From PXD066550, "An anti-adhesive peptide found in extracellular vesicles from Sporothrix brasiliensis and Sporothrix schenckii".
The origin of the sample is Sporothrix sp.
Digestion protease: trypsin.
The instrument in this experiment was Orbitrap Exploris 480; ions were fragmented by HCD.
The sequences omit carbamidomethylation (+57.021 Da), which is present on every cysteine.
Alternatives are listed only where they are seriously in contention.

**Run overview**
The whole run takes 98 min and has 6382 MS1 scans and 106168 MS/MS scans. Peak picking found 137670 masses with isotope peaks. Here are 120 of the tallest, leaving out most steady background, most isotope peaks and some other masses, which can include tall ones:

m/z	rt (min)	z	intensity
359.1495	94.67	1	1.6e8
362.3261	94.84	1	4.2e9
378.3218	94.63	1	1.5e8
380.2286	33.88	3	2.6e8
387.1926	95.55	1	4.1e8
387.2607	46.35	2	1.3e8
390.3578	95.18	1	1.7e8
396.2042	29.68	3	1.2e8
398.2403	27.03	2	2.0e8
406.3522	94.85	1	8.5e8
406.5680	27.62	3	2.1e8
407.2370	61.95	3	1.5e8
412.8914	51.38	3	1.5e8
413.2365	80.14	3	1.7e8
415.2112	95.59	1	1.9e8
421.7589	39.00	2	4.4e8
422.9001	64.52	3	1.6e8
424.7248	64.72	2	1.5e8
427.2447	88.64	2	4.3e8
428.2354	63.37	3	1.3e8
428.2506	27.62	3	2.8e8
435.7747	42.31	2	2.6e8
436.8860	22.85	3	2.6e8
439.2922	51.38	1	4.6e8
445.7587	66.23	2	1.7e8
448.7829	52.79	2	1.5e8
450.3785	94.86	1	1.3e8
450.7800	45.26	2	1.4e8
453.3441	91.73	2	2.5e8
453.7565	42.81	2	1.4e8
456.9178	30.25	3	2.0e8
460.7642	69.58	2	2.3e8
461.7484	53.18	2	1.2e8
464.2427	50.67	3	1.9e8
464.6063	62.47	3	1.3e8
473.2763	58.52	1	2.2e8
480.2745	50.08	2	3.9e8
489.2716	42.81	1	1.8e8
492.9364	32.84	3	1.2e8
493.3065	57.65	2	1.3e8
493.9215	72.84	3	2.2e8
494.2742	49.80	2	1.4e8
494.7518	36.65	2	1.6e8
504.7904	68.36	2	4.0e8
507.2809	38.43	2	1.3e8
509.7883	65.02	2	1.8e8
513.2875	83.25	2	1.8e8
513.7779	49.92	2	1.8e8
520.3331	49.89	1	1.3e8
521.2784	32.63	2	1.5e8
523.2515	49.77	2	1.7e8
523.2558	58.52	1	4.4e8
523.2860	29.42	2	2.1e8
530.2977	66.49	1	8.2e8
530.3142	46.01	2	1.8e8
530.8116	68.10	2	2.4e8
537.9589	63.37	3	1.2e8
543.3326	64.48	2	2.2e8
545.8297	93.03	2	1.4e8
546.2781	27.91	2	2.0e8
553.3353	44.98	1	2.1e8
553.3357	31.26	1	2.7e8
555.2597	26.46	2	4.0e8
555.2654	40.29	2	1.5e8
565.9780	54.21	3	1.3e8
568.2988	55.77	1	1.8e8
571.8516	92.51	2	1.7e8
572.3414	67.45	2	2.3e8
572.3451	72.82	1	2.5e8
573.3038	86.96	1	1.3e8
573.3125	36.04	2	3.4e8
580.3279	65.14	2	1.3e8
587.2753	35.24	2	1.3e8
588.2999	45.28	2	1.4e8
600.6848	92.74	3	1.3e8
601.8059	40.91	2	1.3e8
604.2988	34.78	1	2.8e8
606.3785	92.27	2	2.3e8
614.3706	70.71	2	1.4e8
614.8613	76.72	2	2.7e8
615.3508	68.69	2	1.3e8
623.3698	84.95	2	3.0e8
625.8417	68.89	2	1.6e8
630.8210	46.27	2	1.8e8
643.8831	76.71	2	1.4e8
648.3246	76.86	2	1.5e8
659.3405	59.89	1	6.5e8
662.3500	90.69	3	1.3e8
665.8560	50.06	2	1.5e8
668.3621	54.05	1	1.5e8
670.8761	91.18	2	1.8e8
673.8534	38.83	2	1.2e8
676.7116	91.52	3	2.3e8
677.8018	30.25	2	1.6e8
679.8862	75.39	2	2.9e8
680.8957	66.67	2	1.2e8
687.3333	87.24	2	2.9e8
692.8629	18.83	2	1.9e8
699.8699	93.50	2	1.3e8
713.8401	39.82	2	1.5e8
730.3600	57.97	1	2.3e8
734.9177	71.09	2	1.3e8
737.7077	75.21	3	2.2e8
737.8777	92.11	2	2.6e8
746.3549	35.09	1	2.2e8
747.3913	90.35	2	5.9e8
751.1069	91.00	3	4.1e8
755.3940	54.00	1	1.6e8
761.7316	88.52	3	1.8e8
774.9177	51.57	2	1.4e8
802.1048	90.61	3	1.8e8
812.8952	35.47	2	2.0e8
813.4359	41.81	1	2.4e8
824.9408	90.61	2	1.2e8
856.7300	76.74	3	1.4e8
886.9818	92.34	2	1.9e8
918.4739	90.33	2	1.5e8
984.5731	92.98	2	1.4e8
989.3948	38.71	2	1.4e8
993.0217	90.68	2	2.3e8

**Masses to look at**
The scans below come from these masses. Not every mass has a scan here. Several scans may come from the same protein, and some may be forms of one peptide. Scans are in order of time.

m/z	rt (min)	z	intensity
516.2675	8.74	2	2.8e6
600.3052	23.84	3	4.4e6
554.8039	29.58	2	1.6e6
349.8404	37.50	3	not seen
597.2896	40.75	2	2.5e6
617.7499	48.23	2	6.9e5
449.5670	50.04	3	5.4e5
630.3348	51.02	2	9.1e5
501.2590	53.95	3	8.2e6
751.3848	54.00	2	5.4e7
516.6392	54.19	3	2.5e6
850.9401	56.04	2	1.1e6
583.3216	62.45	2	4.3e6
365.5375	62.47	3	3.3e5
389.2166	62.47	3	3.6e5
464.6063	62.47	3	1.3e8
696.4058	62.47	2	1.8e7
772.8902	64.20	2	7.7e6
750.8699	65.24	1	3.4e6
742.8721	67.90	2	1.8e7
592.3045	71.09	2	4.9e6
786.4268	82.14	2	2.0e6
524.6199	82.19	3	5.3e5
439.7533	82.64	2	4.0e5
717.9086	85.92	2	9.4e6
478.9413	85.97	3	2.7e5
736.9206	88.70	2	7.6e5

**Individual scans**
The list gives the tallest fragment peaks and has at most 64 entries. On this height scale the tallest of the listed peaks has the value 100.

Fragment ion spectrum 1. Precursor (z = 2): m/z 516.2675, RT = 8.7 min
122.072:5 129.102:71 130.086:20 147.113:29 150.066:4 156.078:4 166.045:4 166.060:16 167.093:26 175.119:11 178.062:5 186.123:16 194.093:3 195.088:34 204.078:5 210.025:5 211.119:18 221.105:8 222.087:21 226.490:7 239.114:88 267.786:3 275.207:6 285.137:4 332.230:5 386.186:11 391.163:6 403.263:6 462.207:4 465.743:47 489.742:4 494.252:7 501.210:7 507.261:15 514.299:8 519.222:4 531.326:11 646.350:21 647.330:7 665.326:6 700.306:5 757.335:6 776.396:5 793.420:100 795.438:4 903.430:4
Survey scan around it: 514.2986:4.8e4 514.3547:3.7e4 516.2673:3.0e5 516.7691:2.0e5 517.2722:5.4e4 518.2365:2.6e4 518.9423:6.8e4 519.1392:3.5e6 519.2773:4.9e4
Best hit: THFDQAGKK - secure, 99%
From: 60S ribosomal protein L13 (SEUCBS140593_010644, A0ABP0D4H6, Sporothrix eucalyptigena)
Fragment annotation: 147.113 y(1) | 275.207 y(2) | 332.230 y(3) | 403.263 y(4) | 531.326 y(5) | 646.350 y(6) | 793.420 y(7) | 465.743 y(8) 2+ | 239.114 b(2) | 386.186 b(3) | 501.210 b(4) | 700.306 b(6) | 757.335 b(7) | 129.102 y(1)-H2O | 130.086 y(1)-NH3 | 514.299 y(5)-NH3 | 776.396 y(7)-NH3 | 221.105 b(2)-H2O | 211.119 a(2) | 507.261 p-H2O 2+ | 186.123 int(GK) | 285.137 int(HF) | 391.163 int(FDQ)

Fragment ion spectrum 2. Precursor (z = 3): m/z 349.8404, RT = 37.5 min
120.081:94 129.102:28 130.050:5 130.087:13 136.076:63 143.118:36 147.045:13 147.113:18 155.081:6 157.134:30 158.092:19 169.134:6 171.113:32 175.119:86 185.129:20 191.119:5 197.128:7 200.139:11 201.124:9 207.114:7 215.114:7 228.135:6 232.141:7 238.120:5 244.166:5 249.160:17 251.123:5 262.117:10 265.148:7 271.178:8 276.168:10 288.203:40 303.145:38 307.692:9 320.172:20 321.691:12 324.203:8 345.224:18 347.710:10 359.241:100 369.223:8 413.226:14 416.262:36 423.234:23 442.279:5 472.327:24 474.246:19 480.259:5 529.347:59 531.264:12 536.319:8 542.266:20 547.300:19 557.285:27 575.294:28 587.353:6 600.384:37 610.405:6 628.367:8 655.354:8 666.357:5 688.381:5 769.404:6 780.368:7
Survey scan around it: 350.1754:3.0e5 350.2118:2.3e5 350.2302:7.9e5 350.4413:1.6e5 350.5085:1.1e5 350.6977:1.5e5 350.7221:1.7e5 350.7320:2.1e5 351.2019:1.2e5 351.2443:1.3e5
Best hit: MFNIEHTR - secure, 99%
From: ATP-binding cassette transporter snq2 (SNQ2_1, A0ABP0BLP0, Sporothrix eucalyptigena)
Fragment annotation: 175.119 y(1) | 276.168 y(2) | 413.226 y(3) | 207.114 y(3) 2+ | 542.266 y(4) | 655.354 y(5) | 769.404 y(6) | 158.092 y(1)-NH3 | 251.123 a(2) | 120.081 imm(F)

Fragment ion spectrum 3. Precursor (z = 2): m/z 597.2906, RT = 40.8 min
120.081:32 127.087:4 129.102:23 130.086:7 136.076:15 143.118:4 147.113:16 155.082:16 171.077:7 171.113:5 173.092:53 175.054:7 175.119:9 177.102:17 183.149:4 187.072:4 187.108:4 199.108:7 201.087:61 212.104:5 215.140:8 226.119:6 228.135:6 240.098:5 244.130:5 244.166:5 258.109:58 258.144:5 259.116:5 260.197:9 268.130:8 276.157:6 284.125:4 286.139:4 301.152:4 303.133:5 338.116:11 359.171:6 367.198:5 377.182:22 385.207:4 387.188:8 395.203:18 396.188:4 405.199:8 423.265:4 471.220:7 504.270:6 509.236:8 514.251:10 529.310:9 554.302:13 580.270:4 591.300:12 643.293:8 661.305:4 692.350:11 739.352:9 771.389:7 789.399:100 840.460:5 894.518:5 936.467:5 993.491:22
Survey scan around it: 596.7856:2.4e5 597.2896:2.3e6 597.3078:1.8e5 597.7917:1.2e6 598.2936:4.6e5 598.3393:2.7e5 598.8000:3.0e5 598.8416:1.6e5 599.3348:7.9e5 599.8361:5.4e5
Best hit: AEGFPTSVEEK - secure, 99%
From: Mitochondrial import receptor subunit tom20 (TOM20, A0ABP0E1E2, Sporothrix epigloea)
Fragment annotation: 147.113 y(1) | 276.157 y(2) | 405.199 y(3) | 504.270 y(4) | 591.300 y(5) | 692.350 y(6) | 789.399 y(7) | 395.203 y(7) 2+ | 936.467 y(8) | 993.491 y(9) | 201.087 b(2) | 258.109 b(3) | 129.102 y(1)-H2O | 130.086 y(1)-NH3 | 258.144 y(2)-H2O | 387.188 y(3)-H2O | 771.389 y(7)-H2O | 240.098 b(3)-H2O | 173.092 a(2) | 171.113 int(PT-CO) | 187.072 int(EG) | 187.108 int(SV) | 199.108 int(PT) | 268.130 int(PTS-H2O) | 286.139 int(PTS) | 385.207 int(PTSV) | 514.251 int(PTSVE) | 643.293 int(PTSVEE) | 120.081 imm(F)

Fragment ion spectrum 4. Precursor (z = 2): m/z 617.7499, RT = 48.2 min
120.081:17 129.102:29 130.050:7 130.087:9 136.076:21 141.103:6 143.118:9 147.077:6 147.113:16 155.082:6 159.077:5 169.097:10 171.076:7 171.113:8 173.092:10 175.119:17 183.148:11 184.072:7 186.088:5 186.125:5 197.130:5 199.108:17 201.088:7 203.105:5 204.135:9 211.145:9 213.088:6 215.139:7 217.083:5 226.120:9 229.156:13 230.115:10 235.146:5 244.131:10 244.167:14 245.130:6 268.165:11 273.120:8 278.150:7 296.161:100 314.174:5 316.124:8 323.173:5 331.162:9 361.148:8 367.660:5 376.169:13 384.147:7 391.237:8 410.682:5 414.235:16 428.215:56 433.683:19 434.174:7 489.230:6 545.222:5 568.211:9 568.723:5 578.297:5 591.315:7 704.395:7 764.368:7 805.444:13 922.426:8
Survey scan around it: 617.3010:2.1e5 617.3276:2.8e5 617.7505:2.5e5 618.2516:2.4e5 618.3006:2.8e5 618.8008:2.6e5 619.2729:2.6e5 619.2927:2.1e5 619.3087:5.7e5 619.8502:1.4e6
Best hit: not identified

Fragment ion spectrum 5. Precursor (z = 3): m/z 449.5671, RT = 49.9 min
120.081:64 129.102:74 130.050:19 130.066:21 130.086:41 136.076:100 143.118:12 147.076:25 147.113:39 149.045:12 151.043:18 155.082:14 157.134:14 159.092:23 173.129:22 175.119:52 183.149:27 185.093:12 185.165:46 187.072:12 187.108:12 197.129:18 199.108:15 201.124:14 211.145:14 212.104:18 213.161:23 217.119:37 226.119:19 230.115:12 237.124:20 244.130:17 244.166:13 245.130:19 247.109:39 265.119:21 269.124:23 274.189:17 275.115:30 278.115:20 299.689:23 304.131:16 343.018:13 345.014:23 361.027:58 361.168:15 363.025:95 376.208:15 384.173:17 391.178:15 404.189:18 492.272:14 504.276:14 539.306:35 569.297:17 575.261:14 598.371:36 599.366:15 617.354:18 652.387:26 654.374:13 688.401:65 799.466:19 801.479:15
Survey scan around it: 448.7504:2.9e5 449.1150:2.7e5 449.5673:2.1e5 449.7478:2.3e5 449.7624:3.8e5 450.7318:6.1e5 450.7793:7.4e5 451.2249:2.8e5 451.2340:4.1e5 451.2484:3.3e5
Best hit: EYASPFLHQVR - secure, 99%
From: a variant or close relative of ATP-binding cassette transporter snq2 (SNQ2_1, A0ABP0BLP0, Sporothrix eucalyptigena)
Fragment annotation: 175.119 y(1) | 274.189 y(2) | 539.306 y(4) | 652.387 y(5) | 799.466 y(6) | 492.272 y(8) 2+ | 265.119 a(2) | 120.081 imm(F) | 136.076 imm(Y)

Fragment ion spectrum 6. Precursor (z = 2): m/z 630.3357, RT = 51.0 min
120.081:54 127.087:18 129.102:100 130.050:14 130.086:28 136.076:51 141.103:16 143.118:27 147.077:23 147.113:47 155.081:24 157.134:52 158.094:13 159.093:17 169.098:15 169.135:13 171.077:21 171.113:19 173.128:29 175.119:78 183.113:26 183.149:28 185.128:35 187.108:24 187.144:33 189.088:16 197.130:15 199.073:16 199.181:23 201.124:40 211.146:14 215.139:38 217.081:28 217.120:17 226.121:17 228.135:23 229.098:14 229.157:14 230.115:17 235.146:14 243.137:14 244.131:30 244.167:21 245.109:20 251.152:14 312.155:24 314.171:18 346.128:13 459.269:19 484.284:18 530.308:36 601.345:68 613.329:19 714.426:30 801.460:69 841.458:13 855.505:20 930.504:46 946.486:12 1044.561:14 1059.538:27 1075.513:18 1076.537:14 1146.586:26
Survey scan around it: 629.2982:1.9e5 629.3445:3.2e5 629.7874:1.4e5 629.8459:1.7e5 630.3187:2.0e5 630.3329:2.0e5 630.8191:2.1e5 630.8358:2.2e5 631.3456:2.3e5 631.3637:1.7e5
Best hit: LSEESLAANVAR - secure, 99%
From: 60S ribosomal protein L13 (SEUCBS140593_010644, A0ABP0D4H6, Sporothrix eucalyptigena)
Fragment annotation: 175.119 y(1) | 459.269 y(4) | 530.308 y(5) | 601.345 y(6) | 714.426 y(7) | 801.460 y(8) | 930.504 y(9) | 1059.538 y(10) | 1146.586 y(11) | 201.124 b(2) | 158.094 y(1)-NH3 | 183.113 b(2)-H2O | 312.155 b(3)-H2O | 173.128 a(2) | 346.128 int(SEE)

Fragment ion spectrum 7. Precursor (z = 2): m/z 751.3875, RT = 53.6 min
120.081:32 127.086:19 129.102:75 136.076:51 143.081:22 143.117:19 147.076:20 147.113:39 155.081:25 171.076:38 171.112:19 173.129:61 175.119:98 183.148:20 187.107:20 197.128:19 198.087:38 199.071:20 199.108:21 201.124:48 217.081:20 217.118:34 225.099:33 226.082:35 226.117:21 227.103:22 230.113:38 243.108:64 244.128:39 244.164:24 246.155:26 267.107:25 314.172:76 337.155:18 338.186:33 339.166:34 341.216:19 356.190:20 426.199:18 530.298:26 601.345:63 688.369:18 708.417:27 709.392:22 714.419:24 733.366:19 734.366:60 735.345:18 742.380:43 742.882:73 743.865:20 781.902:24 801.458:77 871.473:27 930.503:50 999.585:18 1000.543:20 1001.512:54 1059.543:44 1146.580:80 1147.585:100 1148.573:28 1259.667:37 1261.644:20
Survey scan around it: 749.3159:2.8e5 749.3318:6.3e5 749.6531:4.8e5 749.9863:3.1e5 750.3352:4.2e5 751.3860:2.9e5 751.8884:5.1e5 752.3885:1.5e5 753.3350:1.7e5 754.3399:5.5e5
Compared with scan 6, the neutral mass is about 242.10 Da heavier. Shared peaks include that scan's y(1), y(5), y(6), y(7), y(8), y(9), y(10) and y(11).
Best hit: QNLSEESLAANVAR - secure, 99%
From: 60S ribosomal protein L13 (SEUCBS140593_010644, A0ABP0D4H6, Sporothrix eucalyptigena)
Fragment annotation: 175.119 y(1) | 246.155 y(2) | 530.298 y(5) | 601.345 y(6) | 714.419 y(7) | 801.458 y(8) | 930.503 y(9) | 1059.543 y(10) | 1146.580 y(11) | 1259.667 y(12) | 243.108 b(2) | 356.190 b(3) | 225.099 b(2)-H2O | 226.082 b(2)-NH3 | 338.186 b(3)-H2O | 339.166 b(3)-NH3 | 426.199 b(4)-NH3 | 742.380 p-H2O 2+ | 742.882 p-NH3 2+ | 1147.585 y(11) M+1

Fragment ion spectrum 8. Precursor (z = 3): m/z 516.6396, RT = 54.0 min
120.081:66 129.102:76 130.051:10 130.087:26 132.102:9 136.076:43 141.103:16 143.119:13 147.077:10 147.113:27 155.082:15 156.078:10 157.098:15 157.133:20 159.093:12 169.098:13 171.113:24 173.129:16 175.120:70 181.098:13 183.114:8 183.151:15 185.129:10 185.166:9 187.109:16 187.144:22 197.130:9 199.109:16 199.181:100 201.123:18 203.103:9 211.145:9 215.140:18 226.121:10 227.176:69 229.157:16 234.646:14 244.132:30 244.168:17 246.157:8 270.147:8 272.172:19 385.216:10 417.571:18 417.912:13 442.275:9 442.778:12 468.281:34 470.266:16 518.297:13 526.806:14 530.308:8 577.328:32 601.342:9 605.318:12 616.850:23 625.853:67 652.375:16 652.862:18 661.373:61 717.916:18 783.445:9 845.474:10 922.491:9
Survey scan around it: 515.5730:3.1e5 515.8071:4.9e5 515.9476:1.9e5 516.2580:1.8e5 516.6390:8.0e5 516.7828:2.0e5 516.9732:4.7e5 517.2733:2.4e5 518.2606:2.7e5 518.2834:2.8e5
Best hit: LLAPTIGISVDHRR - secure, 99%
From: 60S ribosomal protein L13 (SEUCBS140593_010644, A0ABP0D4H6, Sporothrix eucalyptigena)
Fragment annotation: 175.120 y(1) | 468.281 y(3) | 234.646 y(3) 2+ | 470.266 y(8) 2+ | 526.806 y(9) 2+ | 577.328 y(10) 2+ | 625.853 y(11) 2+ | 417.571 y(11) 3+ | 661.373 y(12) 2+ | 717.916 y(13) 2+ | 227.176 b(2) | 922.491 y(8)-NH3 | 518.297 y(9)-NH3 2+ | 616.850 y(11)-H2O 2+ | 652.375 y(12)-H2O 2+ | 652.862 y(12)-NH3 2+ | 199.181 a(2) | 141.103 int(AP-CO) | 143.119 int(IG-CO) | 157.133 int(LA-CO) | 169.098 int(AP) | 171.113 int(IG) | 173.129 int(IS-CO) | 181.098 int(PT-H2O) | 183.114 int(IS-H2O) | 185.129 int(LA) | 187.109 int(SV) | 187.144 int(TI-CO) | 197.130 int(TI-H2O) | 199.109 int(PT) | 201.123 int(IS) | 215.140 int(TI) | 270.147 int(APT)

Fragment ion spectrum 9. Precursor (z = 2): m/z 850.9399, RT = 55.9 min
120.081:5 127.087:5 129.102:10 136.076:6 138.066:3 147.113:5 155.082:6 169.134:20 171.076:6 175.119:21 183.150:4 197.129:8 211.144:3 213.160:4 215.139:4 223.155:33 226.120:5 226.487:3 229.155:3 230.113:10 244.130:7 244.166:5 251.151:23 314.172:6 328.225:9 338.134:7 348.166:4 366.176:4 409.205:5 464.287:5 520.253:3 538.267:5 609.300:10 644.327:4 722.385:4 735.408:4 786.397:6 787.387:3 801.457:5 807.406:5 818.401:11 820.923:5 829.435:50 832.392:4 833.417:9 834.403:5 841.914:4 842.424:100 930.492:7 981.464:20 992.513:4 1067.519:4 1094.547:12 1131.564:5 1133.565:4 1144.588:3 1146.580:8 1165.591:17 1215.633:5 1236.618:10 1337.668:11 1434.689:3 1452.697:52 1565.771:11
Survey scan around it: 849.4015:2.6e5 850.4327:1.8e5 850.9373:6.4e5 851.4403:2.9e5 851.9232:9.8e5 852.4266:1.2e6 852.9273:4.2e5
Best hit: [+43.0058]-RQNLSEESLAANVAR - uncertain, 40%
From: 60S ribosomal protein L13 (SEUCBS140593_010644, A0ABP0D4H6, Sporothrix eucalyptigena), if the peptide is right
Fragment annotation: 175.119 y(1) | 801.457 y(8) | 930.492 y(9) | 1146.580 y(11) | 538.267 b(4)-NH3 | 842.424 p-NH3 2+

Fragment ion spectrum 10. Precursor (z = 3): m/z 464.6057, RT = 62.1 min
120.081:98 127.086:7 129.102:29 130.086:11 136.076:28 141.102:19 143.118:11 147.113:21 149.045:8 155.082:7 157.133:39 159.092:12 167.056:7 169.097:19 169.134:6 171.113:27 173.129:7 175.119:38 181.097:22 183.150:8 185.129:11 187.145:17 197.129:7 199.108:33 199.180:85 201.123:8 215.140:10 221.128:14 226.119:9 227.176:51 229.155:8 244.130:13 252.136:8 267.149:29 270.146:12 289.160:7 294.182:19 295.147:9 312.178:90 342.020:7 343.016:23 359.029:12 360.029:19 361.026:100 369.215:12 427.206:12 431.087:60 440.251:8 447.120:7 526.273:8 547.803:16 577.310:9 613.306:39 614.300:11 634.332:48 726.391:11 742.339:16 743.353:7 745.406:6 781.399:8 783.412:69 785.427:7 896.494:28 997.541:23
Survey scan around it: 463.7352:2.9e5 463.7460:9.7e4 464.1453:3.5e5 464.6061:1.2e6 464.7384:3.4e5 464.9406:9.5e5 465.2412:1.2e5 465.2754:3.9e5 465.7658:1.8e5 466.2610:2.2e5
Against scan 8, the neutral mass is about 156.10 Da lighter. The peaks in common include scan 8's b(2) and y(1). Shifted by that mass, divided by the ion's charge: scan 8's y(3) to 312.178 (y(2) here), y(11) 2+ to 547.803 (y(10) 2+ here).
Best hit: LLAPTIGISVDHR - secure, 99%
From: 60S ribosomal protein L13 (SEUCBS140593_010644, A0ABP0D4H6, Sporothrix eucalyptigena)
Fragment annotation: 175.119 y(1) | 312.178 y(2) | 427.206 y(3) | 526.273 y(4) | 613.306 y(5) | 726.391 y(6) | 783.412 y(7) | 896.494 y(8) | 997.541 y(9) | 547.803 y(10) 2+ | 227.176 b(2) | 199.180 a(2) | 252.136 int(APT-H2O) | 270.146 int(APT) | 369.215 int(PTIG)

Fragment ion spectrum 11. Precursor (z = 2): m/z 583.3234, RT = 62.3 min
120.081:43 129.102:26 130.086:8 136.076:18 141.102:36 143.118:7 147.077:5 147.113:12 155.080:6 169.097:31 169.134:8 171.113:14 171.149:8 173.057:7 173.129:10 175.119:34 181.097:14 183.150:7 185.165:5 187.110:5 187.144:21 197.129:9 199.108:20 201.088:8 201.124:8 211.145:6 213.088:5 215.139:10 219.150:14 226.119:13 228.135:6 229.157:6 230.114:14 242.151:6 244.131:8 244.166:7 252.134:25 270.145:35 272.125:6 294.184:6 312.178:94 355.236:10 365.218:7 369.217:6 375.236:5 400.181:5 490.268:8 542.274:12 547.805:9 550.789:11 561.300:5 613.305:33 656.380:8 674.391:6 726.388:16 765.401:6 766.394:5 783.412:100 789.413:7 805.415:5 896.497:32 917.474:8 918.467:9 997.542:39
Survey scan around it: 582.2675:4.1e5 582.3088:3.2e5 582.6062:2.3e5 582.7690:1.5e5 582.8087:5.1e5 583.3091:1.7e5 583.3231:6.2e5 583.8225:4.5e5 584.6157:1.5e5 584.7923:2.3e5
Relative to scan 10, this peptide measures about 226.16 Da lighter. The two peak together, so the shorter may have broken off the longer in the ion source. Recurring here: that scan's y(1), y(2), y(5), y(6), y(7), y(8), y(9) and y(10) 2+.
Best hit: APTIGISVDHR - secure, 99%
From: 60S ribosomal protein L13 (SEUCBS140593_010644, A0ABP0D4H6, Sporothrix eucalyptigena)
Fragment annotation: 175.119 y(1) | 312.178 y(2) | 613.305 y(5) | 726.388 y(6) | 783.412 y(7) | 896.497 y(8) | 997.542 y(9) | 547.805 y(10) 2+ | 169.097 b(2) | 270.145 b(3) | 765.401 y(7)-H2O | 490.268 y(9)-H2O 2+ | 252.134 b(3)-H2O | 365.218 b(4)-H2O | 141.102 a(2) | 242.151 a(3) | 143.118 int(IG-CO) | 171.113 int(IG) | 173.129 int(IS-CO) | 181.097 int(PT-H2O) | 187.110 int(SV) | 187.144 int(TI-CO) | 197.129 int(TI-H2O) | 199.108 int(PT) | 201.124 int(IS) | 215.139 int(TI) | 369.217 int(PTIG)

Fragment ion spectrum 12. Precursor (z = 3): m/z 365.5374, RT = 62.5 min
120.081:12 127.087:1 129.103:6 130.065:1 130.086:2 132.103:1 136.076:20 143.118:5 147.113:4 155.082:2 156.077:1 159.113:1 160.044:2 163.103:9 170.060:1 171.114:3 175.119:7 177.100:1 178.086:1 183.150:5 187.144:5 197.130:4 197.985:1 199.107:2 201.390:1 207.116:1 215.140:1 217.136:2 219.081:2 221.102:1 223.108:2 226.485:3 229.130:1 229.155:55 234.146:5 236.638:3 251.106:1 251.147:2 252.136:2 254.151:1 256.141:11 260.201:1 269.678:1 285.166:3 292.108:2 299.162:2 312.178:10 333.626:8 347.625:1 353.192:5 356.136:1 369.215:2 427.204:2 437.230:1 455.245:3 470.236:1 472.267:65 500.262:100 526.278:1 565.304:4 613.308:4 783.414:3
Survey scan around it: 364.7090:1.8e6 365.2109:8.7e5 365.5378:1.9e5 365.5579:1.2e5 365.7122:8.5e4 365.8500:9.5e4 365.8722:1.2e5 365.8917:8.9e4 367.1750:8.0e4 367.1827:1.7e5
Relative to scan 11, this peptide measures about 71.04 Da lighter. The two peak together, so the shorter may have broken off the longer in the ion source. The peaks in common include scan 11's y(1), y(2) and y(5). Moved by the same mass: that scan's b(3) to 199.107 (b(2) here).
Best hit: PTIGISVDHR - favoured, 80%
From: 60S ribosomal protein L13 (SEUCBS140593_010644, A0ABP0D4H6, Sporothrix eucalyptigena), if the peptide is right
Fragment annotation: 175.119 y(1) | 312.178 y(2) | 427.204 y(3) | 526.278 y(4) | 613.308 y(5) | 199.107 b(2) | 369.215 b(4) | 783.414 b(8) | 171.114 a(2)

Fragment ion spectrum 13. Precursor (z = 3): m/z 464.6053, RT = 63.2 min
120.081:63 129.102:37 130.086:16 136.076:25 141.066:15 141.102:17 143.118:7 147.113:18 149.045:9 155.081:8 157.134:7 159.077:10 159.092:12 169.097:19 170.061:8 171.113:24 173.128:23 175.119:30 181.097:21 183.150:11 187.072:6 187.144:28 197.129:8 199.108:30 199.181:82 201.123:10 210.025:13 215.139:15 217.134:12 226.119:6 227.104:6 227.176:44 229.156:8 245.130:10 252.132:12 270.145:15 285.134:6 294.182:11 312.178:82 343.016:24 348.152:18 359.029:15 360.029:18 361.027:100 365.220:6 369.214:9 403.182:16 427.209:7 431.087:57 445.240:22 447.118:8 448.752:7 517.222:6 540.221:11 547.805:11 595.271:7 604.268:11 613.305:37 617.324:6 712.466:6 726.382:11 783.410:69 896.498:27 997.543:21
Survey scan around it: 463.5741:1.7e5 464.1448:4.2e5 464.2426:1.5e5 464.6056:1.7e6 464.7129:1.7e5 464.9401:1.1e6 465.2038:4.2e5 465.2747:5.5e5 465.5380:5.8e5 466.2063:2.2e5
Same precursor as scan 10. Shared peaks include that scan's y(1), y(2), y(3), y(5), y(7), y(8), y(9) and y(10) 2+.
Best hit: LLAPTIGISVDHR - secure, 99%
From: 60S ribosomal protein L13 (SEUCBS140593_010644, A0ABP0D4H6, Sporothrix eucalyptigena)
Fragment annotation: 175.119 y(1) | 312.178 y(2) | 427.209 y(3) | 613.305 y(5) | 783.410 y(7) | 896.498 y(8) | 448.752 y(8) 2+ | 997.543 y(9) | 547.805 y(10) 2+ | 227.176 b(2) | 199.181 a(2) | 252.132 int(APT-H2O) | 270.145 int(APT) | 369.214 int(PTIG)

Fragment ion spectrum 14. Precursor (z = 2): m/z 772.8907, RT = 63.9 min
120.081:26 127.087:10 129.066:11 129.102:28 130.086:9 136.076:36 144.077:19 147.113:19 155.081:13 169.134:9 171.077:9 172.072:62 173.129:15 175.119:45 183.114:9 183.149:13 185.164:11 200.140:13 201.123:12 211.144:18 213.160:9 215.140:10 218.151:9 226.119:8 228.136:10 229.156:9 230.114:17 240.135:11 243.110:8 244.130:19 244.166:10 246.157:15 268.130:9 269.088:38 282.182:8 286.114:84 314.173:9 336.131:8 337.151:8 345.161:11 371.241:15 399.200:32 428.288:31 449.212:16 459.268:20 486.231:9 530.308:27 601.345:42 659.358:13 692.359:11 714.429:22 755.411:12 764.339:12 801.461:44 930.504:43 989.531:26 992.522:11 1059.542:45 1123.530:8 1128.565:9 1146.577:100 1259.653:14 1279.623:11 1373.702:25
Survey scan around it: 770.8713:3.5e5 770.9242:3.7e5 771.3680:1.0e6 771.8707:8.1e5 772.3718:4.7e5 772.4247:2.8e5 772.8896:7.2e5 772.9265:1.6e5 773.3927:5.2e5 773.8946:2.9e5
Compared with scan 7, the neutral mass is about 43.01 Da heavier. Shared peaks include that scan's y(5), y(6), y(7), y(8), y(9), y(10), y(11) and y(12). Moved by the same mass: that scan's b(2) to 286.114, b(3) to 399.200.
Best hit: [+43.0058]-QNLSEESLAANVAR - probable, 90%
From: 60S ribosomal protein L13 (SEUCBS140593_010644, A0ABP0D4H6, Sporothrix eucalyptigena)
Fragment annotation: 175.119 y(1) | 246.157 y(2) | 459.268 y(4) | 530.308 y(5) | 601.345 y(6) | 714.429 y(7) | 801.461 y(8) | 930.504 y(9) | 1059.542 y(10) | 1146.577 y(11) | 1259.653 y(12) | 1373.702 y(13) | 172.072 b(1) | 286.114 b(2) | 399.200 b(3) | 486.231 b(4) | 1128.565 y(11)-H2O | 269.088 b(2)-NH3 | 144.077 a(1) | 173.129 int(LS-CO) | 183.114 int(LS-H2O) | 200.140 int(NL-CO) | 201.123 int(LS) | 228.136 int(NL)

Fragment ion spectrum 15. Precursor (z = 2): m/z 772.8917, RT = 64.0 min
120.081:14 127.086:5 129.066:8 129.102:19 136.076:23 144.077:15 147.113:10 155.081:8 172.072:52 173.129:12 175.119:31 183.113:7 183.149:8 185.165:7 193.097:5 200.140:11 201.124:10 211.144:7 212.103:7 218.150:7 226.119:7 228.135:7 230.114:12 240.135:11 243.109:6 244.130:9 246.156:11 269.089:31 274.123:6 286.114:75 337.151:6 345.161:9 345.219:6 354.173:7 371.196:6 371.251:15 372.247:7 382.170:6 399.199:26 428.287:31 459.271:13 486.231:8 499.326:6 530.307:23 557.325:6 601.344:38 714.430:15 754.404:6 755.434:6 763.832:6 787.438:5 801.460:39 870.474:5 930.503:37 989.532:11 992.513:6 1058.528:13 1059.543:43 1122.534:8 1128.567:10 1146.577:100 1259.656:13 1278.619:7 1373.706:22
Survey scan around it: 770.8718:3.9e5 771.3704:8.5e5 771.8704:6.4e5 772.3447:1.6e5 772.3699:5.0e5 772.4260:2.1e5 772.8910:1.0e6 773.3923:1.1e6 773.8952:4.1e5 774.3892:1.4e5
Same precursor as scan 14 and at about the same time. Recurring here: scan 14's y(6), y(7), y(8), y(9), y(10), y(11), y(12) and y(13).
Best hit: [+43.0058]-QNLSEESLAANVAR - probable, 90%
From: 60S ribosomal protein L13 (SEUCBS140593_010644, A0ABP0D4H6, Sporothrix eucalyptigena)
Fragment annotation: 175.119 y(1) | 246.156 y(2) | 345.219 y(3) | 459.271 y(4) | 530.307 y(5) | 601.344 y(6) | 714.430 y(7) | 801.460 y(8) | 930.503 y(9) | 1059.543 y(10) | 1146.577 y(11) | 1259.656 y(12) | 1373.706 y(13) | 172.072 b(1) | 286.114 b(2) | 399.199 b(3) | 486.231 b(4) | 1128.567 y(11)-H2O | 269.089 b(2)-NH3 | 382.170 b(3)-NH3 | 144.077 a(1) | 173.129 int(LS-CO) | 183.113 int(LS-H2O) | 200.140 int(NL-CO) | 201.124 int(LS) | 228.135 int(NL)

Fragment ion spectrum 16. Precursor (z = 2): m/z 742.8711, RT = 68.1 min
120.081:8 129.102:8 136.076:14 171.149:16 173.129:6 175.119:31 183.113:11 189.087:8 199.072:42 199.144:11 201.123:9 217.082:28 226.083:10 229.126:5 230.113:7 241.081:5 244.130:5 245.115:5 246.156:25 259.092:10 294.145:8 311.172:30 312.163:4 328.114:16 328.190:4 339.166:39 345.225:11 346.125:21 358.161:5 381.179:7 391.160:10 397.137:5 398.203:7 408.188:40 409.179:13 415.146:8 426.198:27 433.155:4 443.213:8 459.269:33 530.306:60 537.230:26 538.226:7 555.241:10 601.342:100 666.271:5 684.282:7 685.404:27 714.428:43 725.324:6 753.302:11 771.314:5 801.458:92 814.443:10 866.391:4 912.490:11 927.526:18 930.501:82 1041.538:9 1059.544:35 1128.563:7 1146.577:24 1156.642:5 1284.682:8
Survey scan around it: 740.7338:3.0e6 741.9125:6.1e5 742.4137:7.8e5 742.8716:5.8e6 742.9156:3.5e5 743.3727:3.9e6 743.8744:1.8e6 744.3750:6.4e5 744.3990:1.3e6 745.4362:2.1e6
Relative to scan 7, the neutral mass is about 17.03 Da lighter. The peaks in common include that scan's y(2), y(5), y(6), y(7), y(8), y(9), y(10) and y(11). Moved by the same mass: scan 7's b(3) to 339.166.
Best hit: [-17.0265]-QNLSEESLAANVAR - secure, 99%
From: 60S ribosomal protein L13 (SEUCBS140593_010644, A0ABP0D4H6, Sporothrix eucalyptigena)
Fragment annotation: 175.119 y(1) | 246.156 y(2) | 345.225 y(3) | 459.269 y(4) | 530.306 y(5) | 601.342 y(6) | 714.428 y(7) | 801.458 y(8) | 930.501 y(9) | 1059.544 y(10) | 1146.577 y(11) | 226.083 b(2) | 339.166 b(3) | 426.198 b(4) | 555.241 b(5) | 684.282 b(6) | 771.314 b(7) | 912.490 y(9)-H2O | 1041.538 y(10)-H2O | 1128.563 y(11)-H2O | 408.188 b(4)-H2O | 537.230 b(5)-H2O | 666.271 b(6)-H2O | 753.302 b(7)-H2O | 866.391 b(8)-H2O | 311.172 a(3) | 398.203 a(4) | 173.129 int(LS-CO) | 183.113 int(LS-H2O) | 189.087 int(SE-CO) | 199.072 int(SE-H2O) | 201.123 int(LS) | 217.082 int(SE) | 241.081 int(EE-H2O) | 259.092 int(EE) | 328.114 int(SEE-H2O) | 346.125 int(SEE) | 433.155 int(SEES)

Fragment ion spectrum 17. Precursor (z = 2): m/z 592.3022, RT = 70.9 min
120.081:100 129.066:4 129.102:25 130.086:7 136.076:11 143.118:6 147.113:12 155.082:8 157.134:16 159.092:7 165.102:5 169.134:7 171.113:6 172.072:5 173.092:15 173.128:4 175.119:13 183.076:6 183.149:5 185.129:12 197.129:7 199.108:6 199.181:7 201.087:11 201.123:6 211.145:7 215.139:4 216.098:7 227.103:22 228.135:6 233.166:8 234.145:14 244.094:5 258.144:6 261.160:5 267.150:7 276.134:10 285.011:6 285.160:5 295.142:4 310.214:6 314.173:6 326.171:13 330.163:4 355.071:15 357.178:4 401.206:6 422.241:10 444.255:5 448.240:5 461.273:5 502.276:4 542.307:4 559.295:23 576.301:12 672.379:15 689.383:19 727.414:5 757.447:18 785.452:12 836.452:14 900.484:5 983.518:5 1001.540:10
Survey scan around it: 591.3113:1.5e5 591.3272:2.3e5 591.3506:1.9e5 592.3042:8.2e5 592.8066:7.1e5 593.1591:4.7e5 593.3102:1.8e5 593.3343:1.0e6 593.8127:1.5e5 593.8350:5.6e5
Best hit: EAFFLDQVSK - secure, 99%
From: Mitochondrial import receptor subunit tom20 (TOM20, A0ABP0E1E2, Sporothrix epigloea)
Fragment annotation: 147.113 y(1) | 234.145 y(2) | 461.273 y(4) | 576.301 y(5) | 689.383 y(6) | 836.452 y(7) | 983.518 y(8) | 201.087 b(2) | 129.102 y(1)-H2O | 130.086 y(1)-NH3 | 183.076 b(2)-H2O | 173.092 a(2) | 357.178 int(LDQ) | 120.081 imm(F)

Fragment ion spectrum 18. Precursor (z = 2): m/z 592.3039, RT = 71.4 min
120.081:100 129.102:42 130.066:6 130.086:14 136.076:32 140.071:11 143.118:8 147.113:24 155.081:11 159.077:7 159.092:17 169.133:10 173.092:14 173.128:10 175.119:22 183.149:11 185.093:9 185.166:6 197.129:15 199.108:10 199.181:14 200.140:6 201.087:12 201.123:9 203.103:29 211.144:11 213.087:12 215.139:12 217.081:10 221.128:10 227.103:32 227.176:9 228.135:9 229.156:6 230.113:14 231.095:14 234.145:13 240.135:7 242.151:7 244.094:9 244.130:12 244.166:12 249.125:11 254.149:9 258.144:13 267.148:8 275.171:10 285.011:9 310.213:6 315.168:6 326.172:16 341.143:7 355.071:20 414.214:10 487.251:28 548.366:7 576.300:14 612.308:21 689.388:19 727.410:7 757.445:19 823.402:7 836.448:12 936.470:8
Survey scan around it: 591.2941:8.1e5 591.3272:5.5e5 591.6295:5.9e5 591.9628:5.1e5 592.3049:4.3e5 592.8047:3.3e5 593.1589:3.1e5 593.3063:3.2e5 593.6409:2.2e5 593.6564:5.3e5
Same precursor as scan 17. The peaks in common include scan 17's b(2), y(1), y(2), y(5), y(6) and y(7).
Best hit: EAFFLDQVSK - secure, 99%
From: Mitochondrial import receptor subunit tom20 (TOM20, A0ABP0E1E2, Sporothrix epigloea)
Fragment annotation: 147.113 y(1) | 234.145 y(2) | 576.300 y(5) | 689.388 y(6) | 836.448 y(7) | 201.087 b(2) | 129.102 y(1)-H2O | 130.086 y(1)-NH3 | 173.092 a(2) | 315.168 int(QVS) | 120.081 imm(F)

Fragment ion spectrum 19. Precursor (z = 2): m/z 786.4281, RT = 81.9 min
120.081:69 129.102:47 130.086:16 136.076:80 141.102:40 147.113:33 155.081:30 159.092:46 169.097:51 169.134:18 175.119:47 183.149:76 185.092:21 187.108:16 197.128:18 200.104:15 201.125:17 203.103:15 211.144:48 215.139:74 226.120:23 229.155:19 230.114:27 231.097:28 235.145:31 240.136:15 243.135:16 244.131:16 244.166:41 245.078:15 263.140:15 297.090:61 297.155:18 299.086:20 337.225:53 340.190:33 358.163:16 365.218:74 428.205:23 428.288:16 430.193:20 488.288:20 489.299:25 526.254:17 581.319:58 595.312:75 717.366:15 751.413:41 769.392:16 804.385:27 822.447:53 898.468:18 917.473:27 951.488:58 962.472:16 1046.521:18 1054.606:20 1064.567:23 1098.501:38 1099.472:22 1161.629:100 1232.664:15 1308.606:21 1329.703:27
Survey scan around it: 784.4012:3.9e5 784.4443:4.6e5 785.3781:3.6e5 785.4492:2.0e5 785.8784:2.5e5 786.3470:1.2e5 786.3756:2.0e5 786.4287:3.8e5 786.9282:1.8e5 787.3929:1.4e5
Best hit: ELPAPLEAGAYATLR - secure, 99%
From: 60S ribosomal protein L13 (SEUCBS140593_010644, A0ABP0D4H6, Sporothrix eucalyptigena)
Fragment annotation: 175.119 y(1) | 751.413 y(7) | 822.447 y(8) | 951.488 y(9) | 1064.567 y(10) | 1161.629 y(11) | 581.319 y(11) 2+ | 1232.664 y(12) | 1329.703 y(13) | 243.135 b(2) | 340.190 b(3) | 215.139 a(2) | 200.104 int(AGA) | 136.076 imm(Y)

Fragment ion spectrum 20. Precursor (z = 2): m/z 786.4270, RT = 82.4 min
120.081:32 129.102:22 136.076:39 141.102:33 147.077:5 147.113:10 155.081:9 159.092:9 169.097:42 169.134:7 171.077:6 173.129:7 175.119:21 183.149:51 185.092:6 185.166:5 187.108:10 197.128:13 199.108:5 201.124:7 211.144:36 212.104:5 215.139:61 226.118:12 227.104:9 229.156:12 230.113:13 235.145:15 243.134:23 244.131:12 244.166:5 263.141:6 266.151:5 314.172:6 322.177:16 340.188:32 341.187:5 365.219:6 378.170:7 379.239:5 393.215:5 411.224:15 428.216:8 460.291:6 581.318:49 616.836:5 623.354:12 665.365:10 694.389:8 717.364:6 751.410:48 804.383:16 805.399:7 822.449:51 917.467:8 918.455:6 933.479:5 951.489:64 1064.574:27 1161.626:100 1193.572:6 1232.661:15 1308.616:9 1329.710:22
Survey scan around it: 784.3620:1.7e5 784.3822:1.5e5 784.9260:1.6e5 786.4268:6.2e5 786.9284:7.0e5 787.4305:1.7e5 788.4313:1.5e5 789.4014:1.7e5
Same precursor as scan 19. Shared peaks include that scan's y(7), y(8), y(9), y(10), y(11), y(11) 2+, y(12) and y(13).
Best hit: ELPAPLEAGAYATLR - secure, 99%
From: 60S ribosomal protein L13 (SEUCBS140593_010644, A0ABP0D4H6, Sporothrix eucalyptigena)
Fragment annotation: 175.119 y(1) | 460.291 y(4) | 623.354 y(5) | 694.389 y(6) | 751.410 y(7) | 822.449 y(8) | 951.489 y(9) | 1064.574 y(10) | 1161.626 y(11) | 581.318 y(11) 2+ | 1232.661 y(12) | 616.836 y(12) 2+ | 1329.710 y(13) | 665.365 y(13) 2+ | 243.134 b(2) | 340.188 b(3) | 411.224 b(4) | 933.479 y(9)-H2O | 322.177 b(3)-H2O | 393.215 b(4)-H2O | 215.139 a(2) | 141.102 int(PA-CO) | 169.097 int(PA) | 183.149 int(LP-CO) | 211.144 int(LP) | 266.151 int(PAP) | 314.172 int(LEA) | 136.076 imm(Y)

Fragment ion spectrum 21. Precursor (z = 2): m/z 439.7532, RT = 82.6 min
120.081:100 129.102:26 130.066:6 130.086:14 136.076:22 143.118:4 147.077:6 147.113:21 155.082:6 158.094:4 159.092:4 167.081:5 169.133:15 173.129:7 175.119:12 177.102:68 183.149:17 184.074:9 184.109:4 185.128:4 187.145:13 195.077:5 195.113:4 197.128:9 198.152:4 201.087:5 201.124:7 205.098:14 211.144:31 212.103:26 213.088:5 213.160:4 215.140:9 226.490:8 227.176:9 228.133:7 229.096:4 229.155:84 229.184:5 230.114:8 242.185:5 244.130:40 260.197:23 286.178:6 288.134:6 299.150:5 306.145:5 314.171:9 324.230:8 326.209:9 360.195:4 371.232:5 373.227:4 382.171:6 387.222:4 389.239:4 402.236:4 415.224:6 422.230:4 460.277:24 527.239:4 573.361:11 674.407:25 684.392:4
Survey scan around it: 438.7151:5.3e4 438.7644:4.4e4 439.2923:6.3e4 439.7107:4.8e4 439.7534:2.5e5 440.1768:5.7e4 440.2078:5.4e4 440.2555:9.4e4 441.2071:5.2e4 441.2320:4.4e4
Best hit: GFTLAELK - secure, 99%
From: 60S ribosomal protein L13 (SEUCBS140593_010644, A0ABP0D4H6, Sporothrix eucalyptigena)
Fragment annotation: 147.113 y(1) | 260.197 y(2) | 389.239 y(3) | 460.277 y(4) | 573.361 y(5) | 674.407 y(6) | 205.098 b(2) | 306.145 b(3) | 129.102 y(1)-H2O | 130.086 y(1)-NH3 | 242.185 y(2)-H2O | 371.232 y(3)-H2O | 402.236 y(7)-H2O 2+ | 288.134 b(3)-H2O | 177.102 a(2) | 286.178 int(TLA) | 314.171 int(LAE) | 120.081 imm(F)

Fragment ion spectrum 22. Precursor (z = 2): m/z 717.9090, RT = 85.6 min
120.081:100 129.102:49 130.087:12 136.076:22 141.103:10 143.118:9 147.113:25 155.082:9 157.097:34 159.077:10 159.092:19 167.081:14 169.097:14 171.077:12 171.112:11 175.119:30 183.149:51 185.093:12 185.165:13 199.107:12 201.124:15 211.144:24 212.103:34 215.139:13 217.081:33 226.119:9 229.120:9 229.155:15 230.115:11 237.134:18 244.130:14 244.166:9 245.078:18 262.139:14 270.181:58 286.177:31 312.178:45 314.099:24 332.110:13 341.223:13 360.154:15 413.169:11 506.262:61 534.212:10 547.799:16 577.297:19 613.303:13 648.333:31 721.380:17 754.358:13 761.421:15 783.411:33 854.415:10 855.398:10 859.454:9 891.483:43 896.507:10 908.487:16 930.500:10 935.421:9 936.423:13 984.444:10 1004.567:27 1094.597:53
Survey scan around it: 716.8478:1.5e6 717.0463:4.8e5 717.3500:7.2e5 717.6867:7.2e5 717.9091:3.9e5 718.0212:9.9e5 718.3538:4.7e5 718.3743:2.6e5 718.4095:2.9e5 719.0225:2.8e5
Relative to scan 10, this peptide measures about 43.01 Da heavier. Recurring here: that scan's y(1), y(2), y(5), y(7) and y(10) 2+. Moved by the same mass: that scan's b(2) to 270.181.
Best hit: [+43.0058]-LLAPTIGISVDHR - probable, 85%
From: 60S ribosomal protein L13 (SEUCBS140593_010644, A0ABP0D4H6, Sporothrix eucalyptigena)
Fragment annotation: 175.119 y(1) | 312.178 y(2) | 613.303 y(5) | 783.411 y(7) | 1094.597 y(10) | 547.799 y(10) 2+ | 157.097 b(1) | 270.181 b(2) | 129.102 a(1)

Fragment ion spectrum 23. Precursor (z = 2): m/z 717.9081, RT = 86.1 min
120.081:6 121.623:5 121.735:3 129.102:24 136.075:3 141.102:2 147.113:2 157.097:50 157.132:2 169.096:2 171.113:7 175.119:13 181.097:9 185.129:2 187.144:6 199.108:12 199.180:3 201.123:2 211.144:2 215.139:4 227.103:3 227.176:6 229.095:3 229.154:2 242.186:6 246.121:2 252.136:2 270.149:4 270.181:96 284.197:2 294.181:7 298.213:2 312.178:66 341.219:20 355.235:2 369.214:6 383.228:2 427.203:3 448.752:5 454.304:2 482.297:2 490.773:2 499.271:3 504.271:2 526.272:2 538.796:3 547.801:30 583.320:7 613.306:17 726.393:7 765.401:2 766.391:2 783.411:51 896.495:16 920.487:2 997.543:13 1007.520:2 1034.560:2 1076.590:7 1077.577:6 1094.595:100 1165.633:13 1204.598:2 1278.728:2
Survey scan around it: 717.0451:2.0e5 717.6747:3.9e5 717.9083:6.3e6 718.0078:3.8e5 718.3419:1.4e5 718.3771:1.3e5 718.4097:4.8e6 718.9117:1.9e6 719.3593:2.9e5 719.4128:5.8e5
The same precursor as scan 22. The peaks in common include scan 22's b(1), b(2), y(1), y(2), y(5), y(7), y(10) and y(10) 2+.
Best hit: [+43.0058]-LLAPTIGISVDHR - probable, 90%
From: 60S ribosomal protein L13 (SEUCBS140593_010644, A0ABP0D4H6, Sporothrix eucalyptigena)
Fragment annotation: 175.119 y(1) | 312.178 y(2) | 427.203 y(3) | 526.272 y(4) | 613.306 y(5) | 726.393 y(6) | 783.411 y(7) | 896.495 y(8) | 448.752 y(8) 2+ | 997.543 y(9) | 499.271 y(9) 2+ | 1094.595 y(10) | 547.801 y(10) 2+ | 1165.633 y(11) | 583.320 y(11) 2+ | 1278.728 y(12) | 157.097 b(1) | 270.181 b(2) | 341.219 b(3) | 765.401 y(7)-H2O | 766.391 y(7)-NH3 | 1076.590 y(10)-H2O | 1077.577 y(10)-NH3 | 538.796 y(10)-H2O 2+ | 129.102 a(1) | 242.186 a(2) | 141.102 int(AP-CO) | 157.132 int(LA-CO) | 169.096 int(AP) | 171.113 int(IG) | 181.097 int(PT-H2O) | 185.129 int(LA) | 187.144 int(TI-CO) | 199.108 int(PT) | 201.123 int(IS) | 215.139 int(TI) | 284.197 int(IGI) | 369.214 int(PTIG) | 383.228 int(LAPT) | 482.297 int(PTIGI)

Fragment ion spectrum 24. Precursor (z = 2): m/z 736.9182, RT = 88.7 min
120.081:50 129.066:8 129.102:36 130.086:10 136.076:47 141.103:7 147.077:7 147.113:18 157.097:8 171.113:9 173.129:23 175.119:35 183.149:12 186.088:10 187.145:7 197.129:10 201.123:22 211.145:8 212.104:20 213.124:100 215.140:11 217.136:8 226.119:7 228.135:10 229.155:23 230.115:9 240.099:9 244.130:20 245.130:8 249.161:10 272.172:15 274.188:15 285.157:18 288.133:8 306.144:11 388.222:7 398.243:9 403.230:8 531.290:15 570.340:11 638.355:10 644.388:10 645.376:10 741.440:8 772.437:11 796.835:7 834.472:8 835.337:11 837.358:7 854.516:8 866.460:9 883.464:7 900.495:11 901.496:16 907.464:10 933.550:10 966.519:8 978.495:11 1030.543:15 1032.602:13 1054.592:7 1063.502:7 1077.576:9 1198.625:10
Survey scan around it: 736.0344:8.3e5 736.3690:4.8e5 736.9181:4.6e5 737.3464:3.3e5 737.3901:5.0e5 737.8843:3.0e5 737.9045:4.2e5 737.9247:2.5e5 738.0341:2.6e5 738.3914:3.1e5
Compared with scan 21, this peptide measures about 594.33 Da heavier. Shared peaks include that scan's b(3). Moved by the same mass: scan 21's y(1) to 741.440 (y(7) here), y(2) to 854.516 (y(8) here), y(4) to 1054.592 (y(10) here).
Best hit: GFTLAELK[+43.0058]AAGVPR - probable, 85%
From: 60S ribosomal protein L13 (SEUCBS140593_010644, A0ABP0D4H6, Sporothrix eucalyptigena)
Fragment annotation: 175.119 y(1) | 272.172 y(2) | 570.340 y(6) | 741.440 y(7) | 854.516 y(8) | 1054.592 y(10) | 306.144 b(3) | 966.519 y(9)-NH3 | 288.133 b(3)-H2O | 120.081 imm(F)

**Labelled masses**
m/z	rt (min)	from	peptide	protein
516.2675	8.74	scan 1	THFDQAGKK	60S ribosomal protein L13 (A0ABP0D4H6)
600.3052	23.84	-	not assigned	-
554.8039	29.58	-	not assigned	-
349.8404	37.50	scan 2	MFNIEHTR	ATP-binding cassette transporter snq2 (A0ABP0BLP0)
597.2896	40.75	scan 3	AEGFPTSVEEK	TOM20
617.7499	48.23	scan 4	not assigned	-
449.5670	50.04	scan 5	EYASPFLHQVR	a variant or close relative of ATP-binding cassette transporter snq2 (A0ABP0BLP0)
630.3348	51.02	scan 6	LSEESLAANVAR	60S ribosomal protein L13 (A0ABP0D4H6)
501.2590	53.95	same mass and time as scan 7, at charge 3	QNLSEESLAANVAR	60S ribosomal protein L13 (A0ABP0D4H6)
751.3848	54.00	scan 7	QNLSEESLAANVAR	60S ribosomal protein L13 (A0ABP0D4H6)
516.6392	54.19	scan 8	LLAPTIGISVDHRR	60S ribosomal protein L13 (A0ABP0D4H6)
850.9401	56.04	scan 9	[+43.0058]-RQNLSEESLAANVAR (only a guess)	60S ribosomal protein L13 (A0ABP0D4H6), if the peptide is right
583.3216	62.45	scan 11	APTIGISVDHR	60S ribosomal protein L13 (A0ABP0D4H6)
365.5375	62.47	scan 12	PTIGISVDHR (uncertain)	60S ribosomal protein L13 (A0ABP0D4H6), if the peptide is right
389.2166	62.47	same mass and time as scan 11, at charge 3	APTIGISVDHR	60S ribosomal protein L13 (A0ABP0D4H6)
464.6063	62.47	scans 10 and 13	LLAPTIGISVDHR	60S ribosomal protein L13 (A0ABP0D4H6)
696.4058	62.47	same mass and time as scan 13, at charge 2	LLAPTIGISVDHR	60S ribosomal protein L13 (A0ABP0D4H6)
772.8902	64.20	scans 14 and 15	[+43.0058]-QNLSEESLAANVAR	60S ribosomal protein L13 (A0ABP0D4H6)
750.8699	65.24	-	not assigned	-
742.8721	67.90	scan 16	[-17.0265]-QNLSEESLAANVAR	60S ribosomal protein L13 (A0ABP0D4H6)
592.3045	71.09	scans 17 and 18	EAFFLDQVSK	TOM20
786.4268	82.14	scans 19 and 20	ELPAPLEAGAYATLR	60S ribosomal protein L13 (A0ABP0D4H6)
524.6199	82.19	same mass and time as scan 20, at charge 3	ELPAPLEAGAYATLR	60S ribosomal protein L13 (A0ABP0D4H6)
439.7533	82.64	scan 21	GFTLAELK	60S ribosomal protein L13 (A0ABP0D4H6)
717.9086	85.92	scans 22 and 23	[+43.0058]-LLAPTIGISVDHR	60S ribosomal protein L13 (A0ABP0D4H6)
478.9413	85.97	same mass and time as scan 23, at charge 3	[+43.0058]-LLAPTIGISVDHR	60S ribosomal protein L13 (A0ABP0D4H6)
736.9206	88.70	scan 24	GFTLAELK[+43.0058]AAGVPR	60S ribosomal protein L13 (A0ABP0D4H6)

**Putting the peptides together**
- Scans 1, 6, 7, 8, 10, 11, 13, 14, 15, 16, 19, 20, 21, 22, 23 and 24: 9 peptides of 60S ribosomal protein L13 (SEUCBS140593_010644, A0ABP0D4H6, Sporothrix eucalyptigena). These scans cover residues 24-32, 74-115 and 164-178 of its 205 residues. Scans 9 and 12 may belong here too.
- Scans 2 and 5: 2 peptides of ATP-binding cassette transporter snq2 (SNQ2_1, A0ABP0BLP0, Sporothrix eucalyptigena) or of its close relatives.
- Scans 3, 17 and 18: 2 peptides of Mitochondrial import receptor subunit tom20 (TOM20, A0ABP0E1E2, Sporothrix epigloea). These scans cover residues 75-95 of its 173 residues.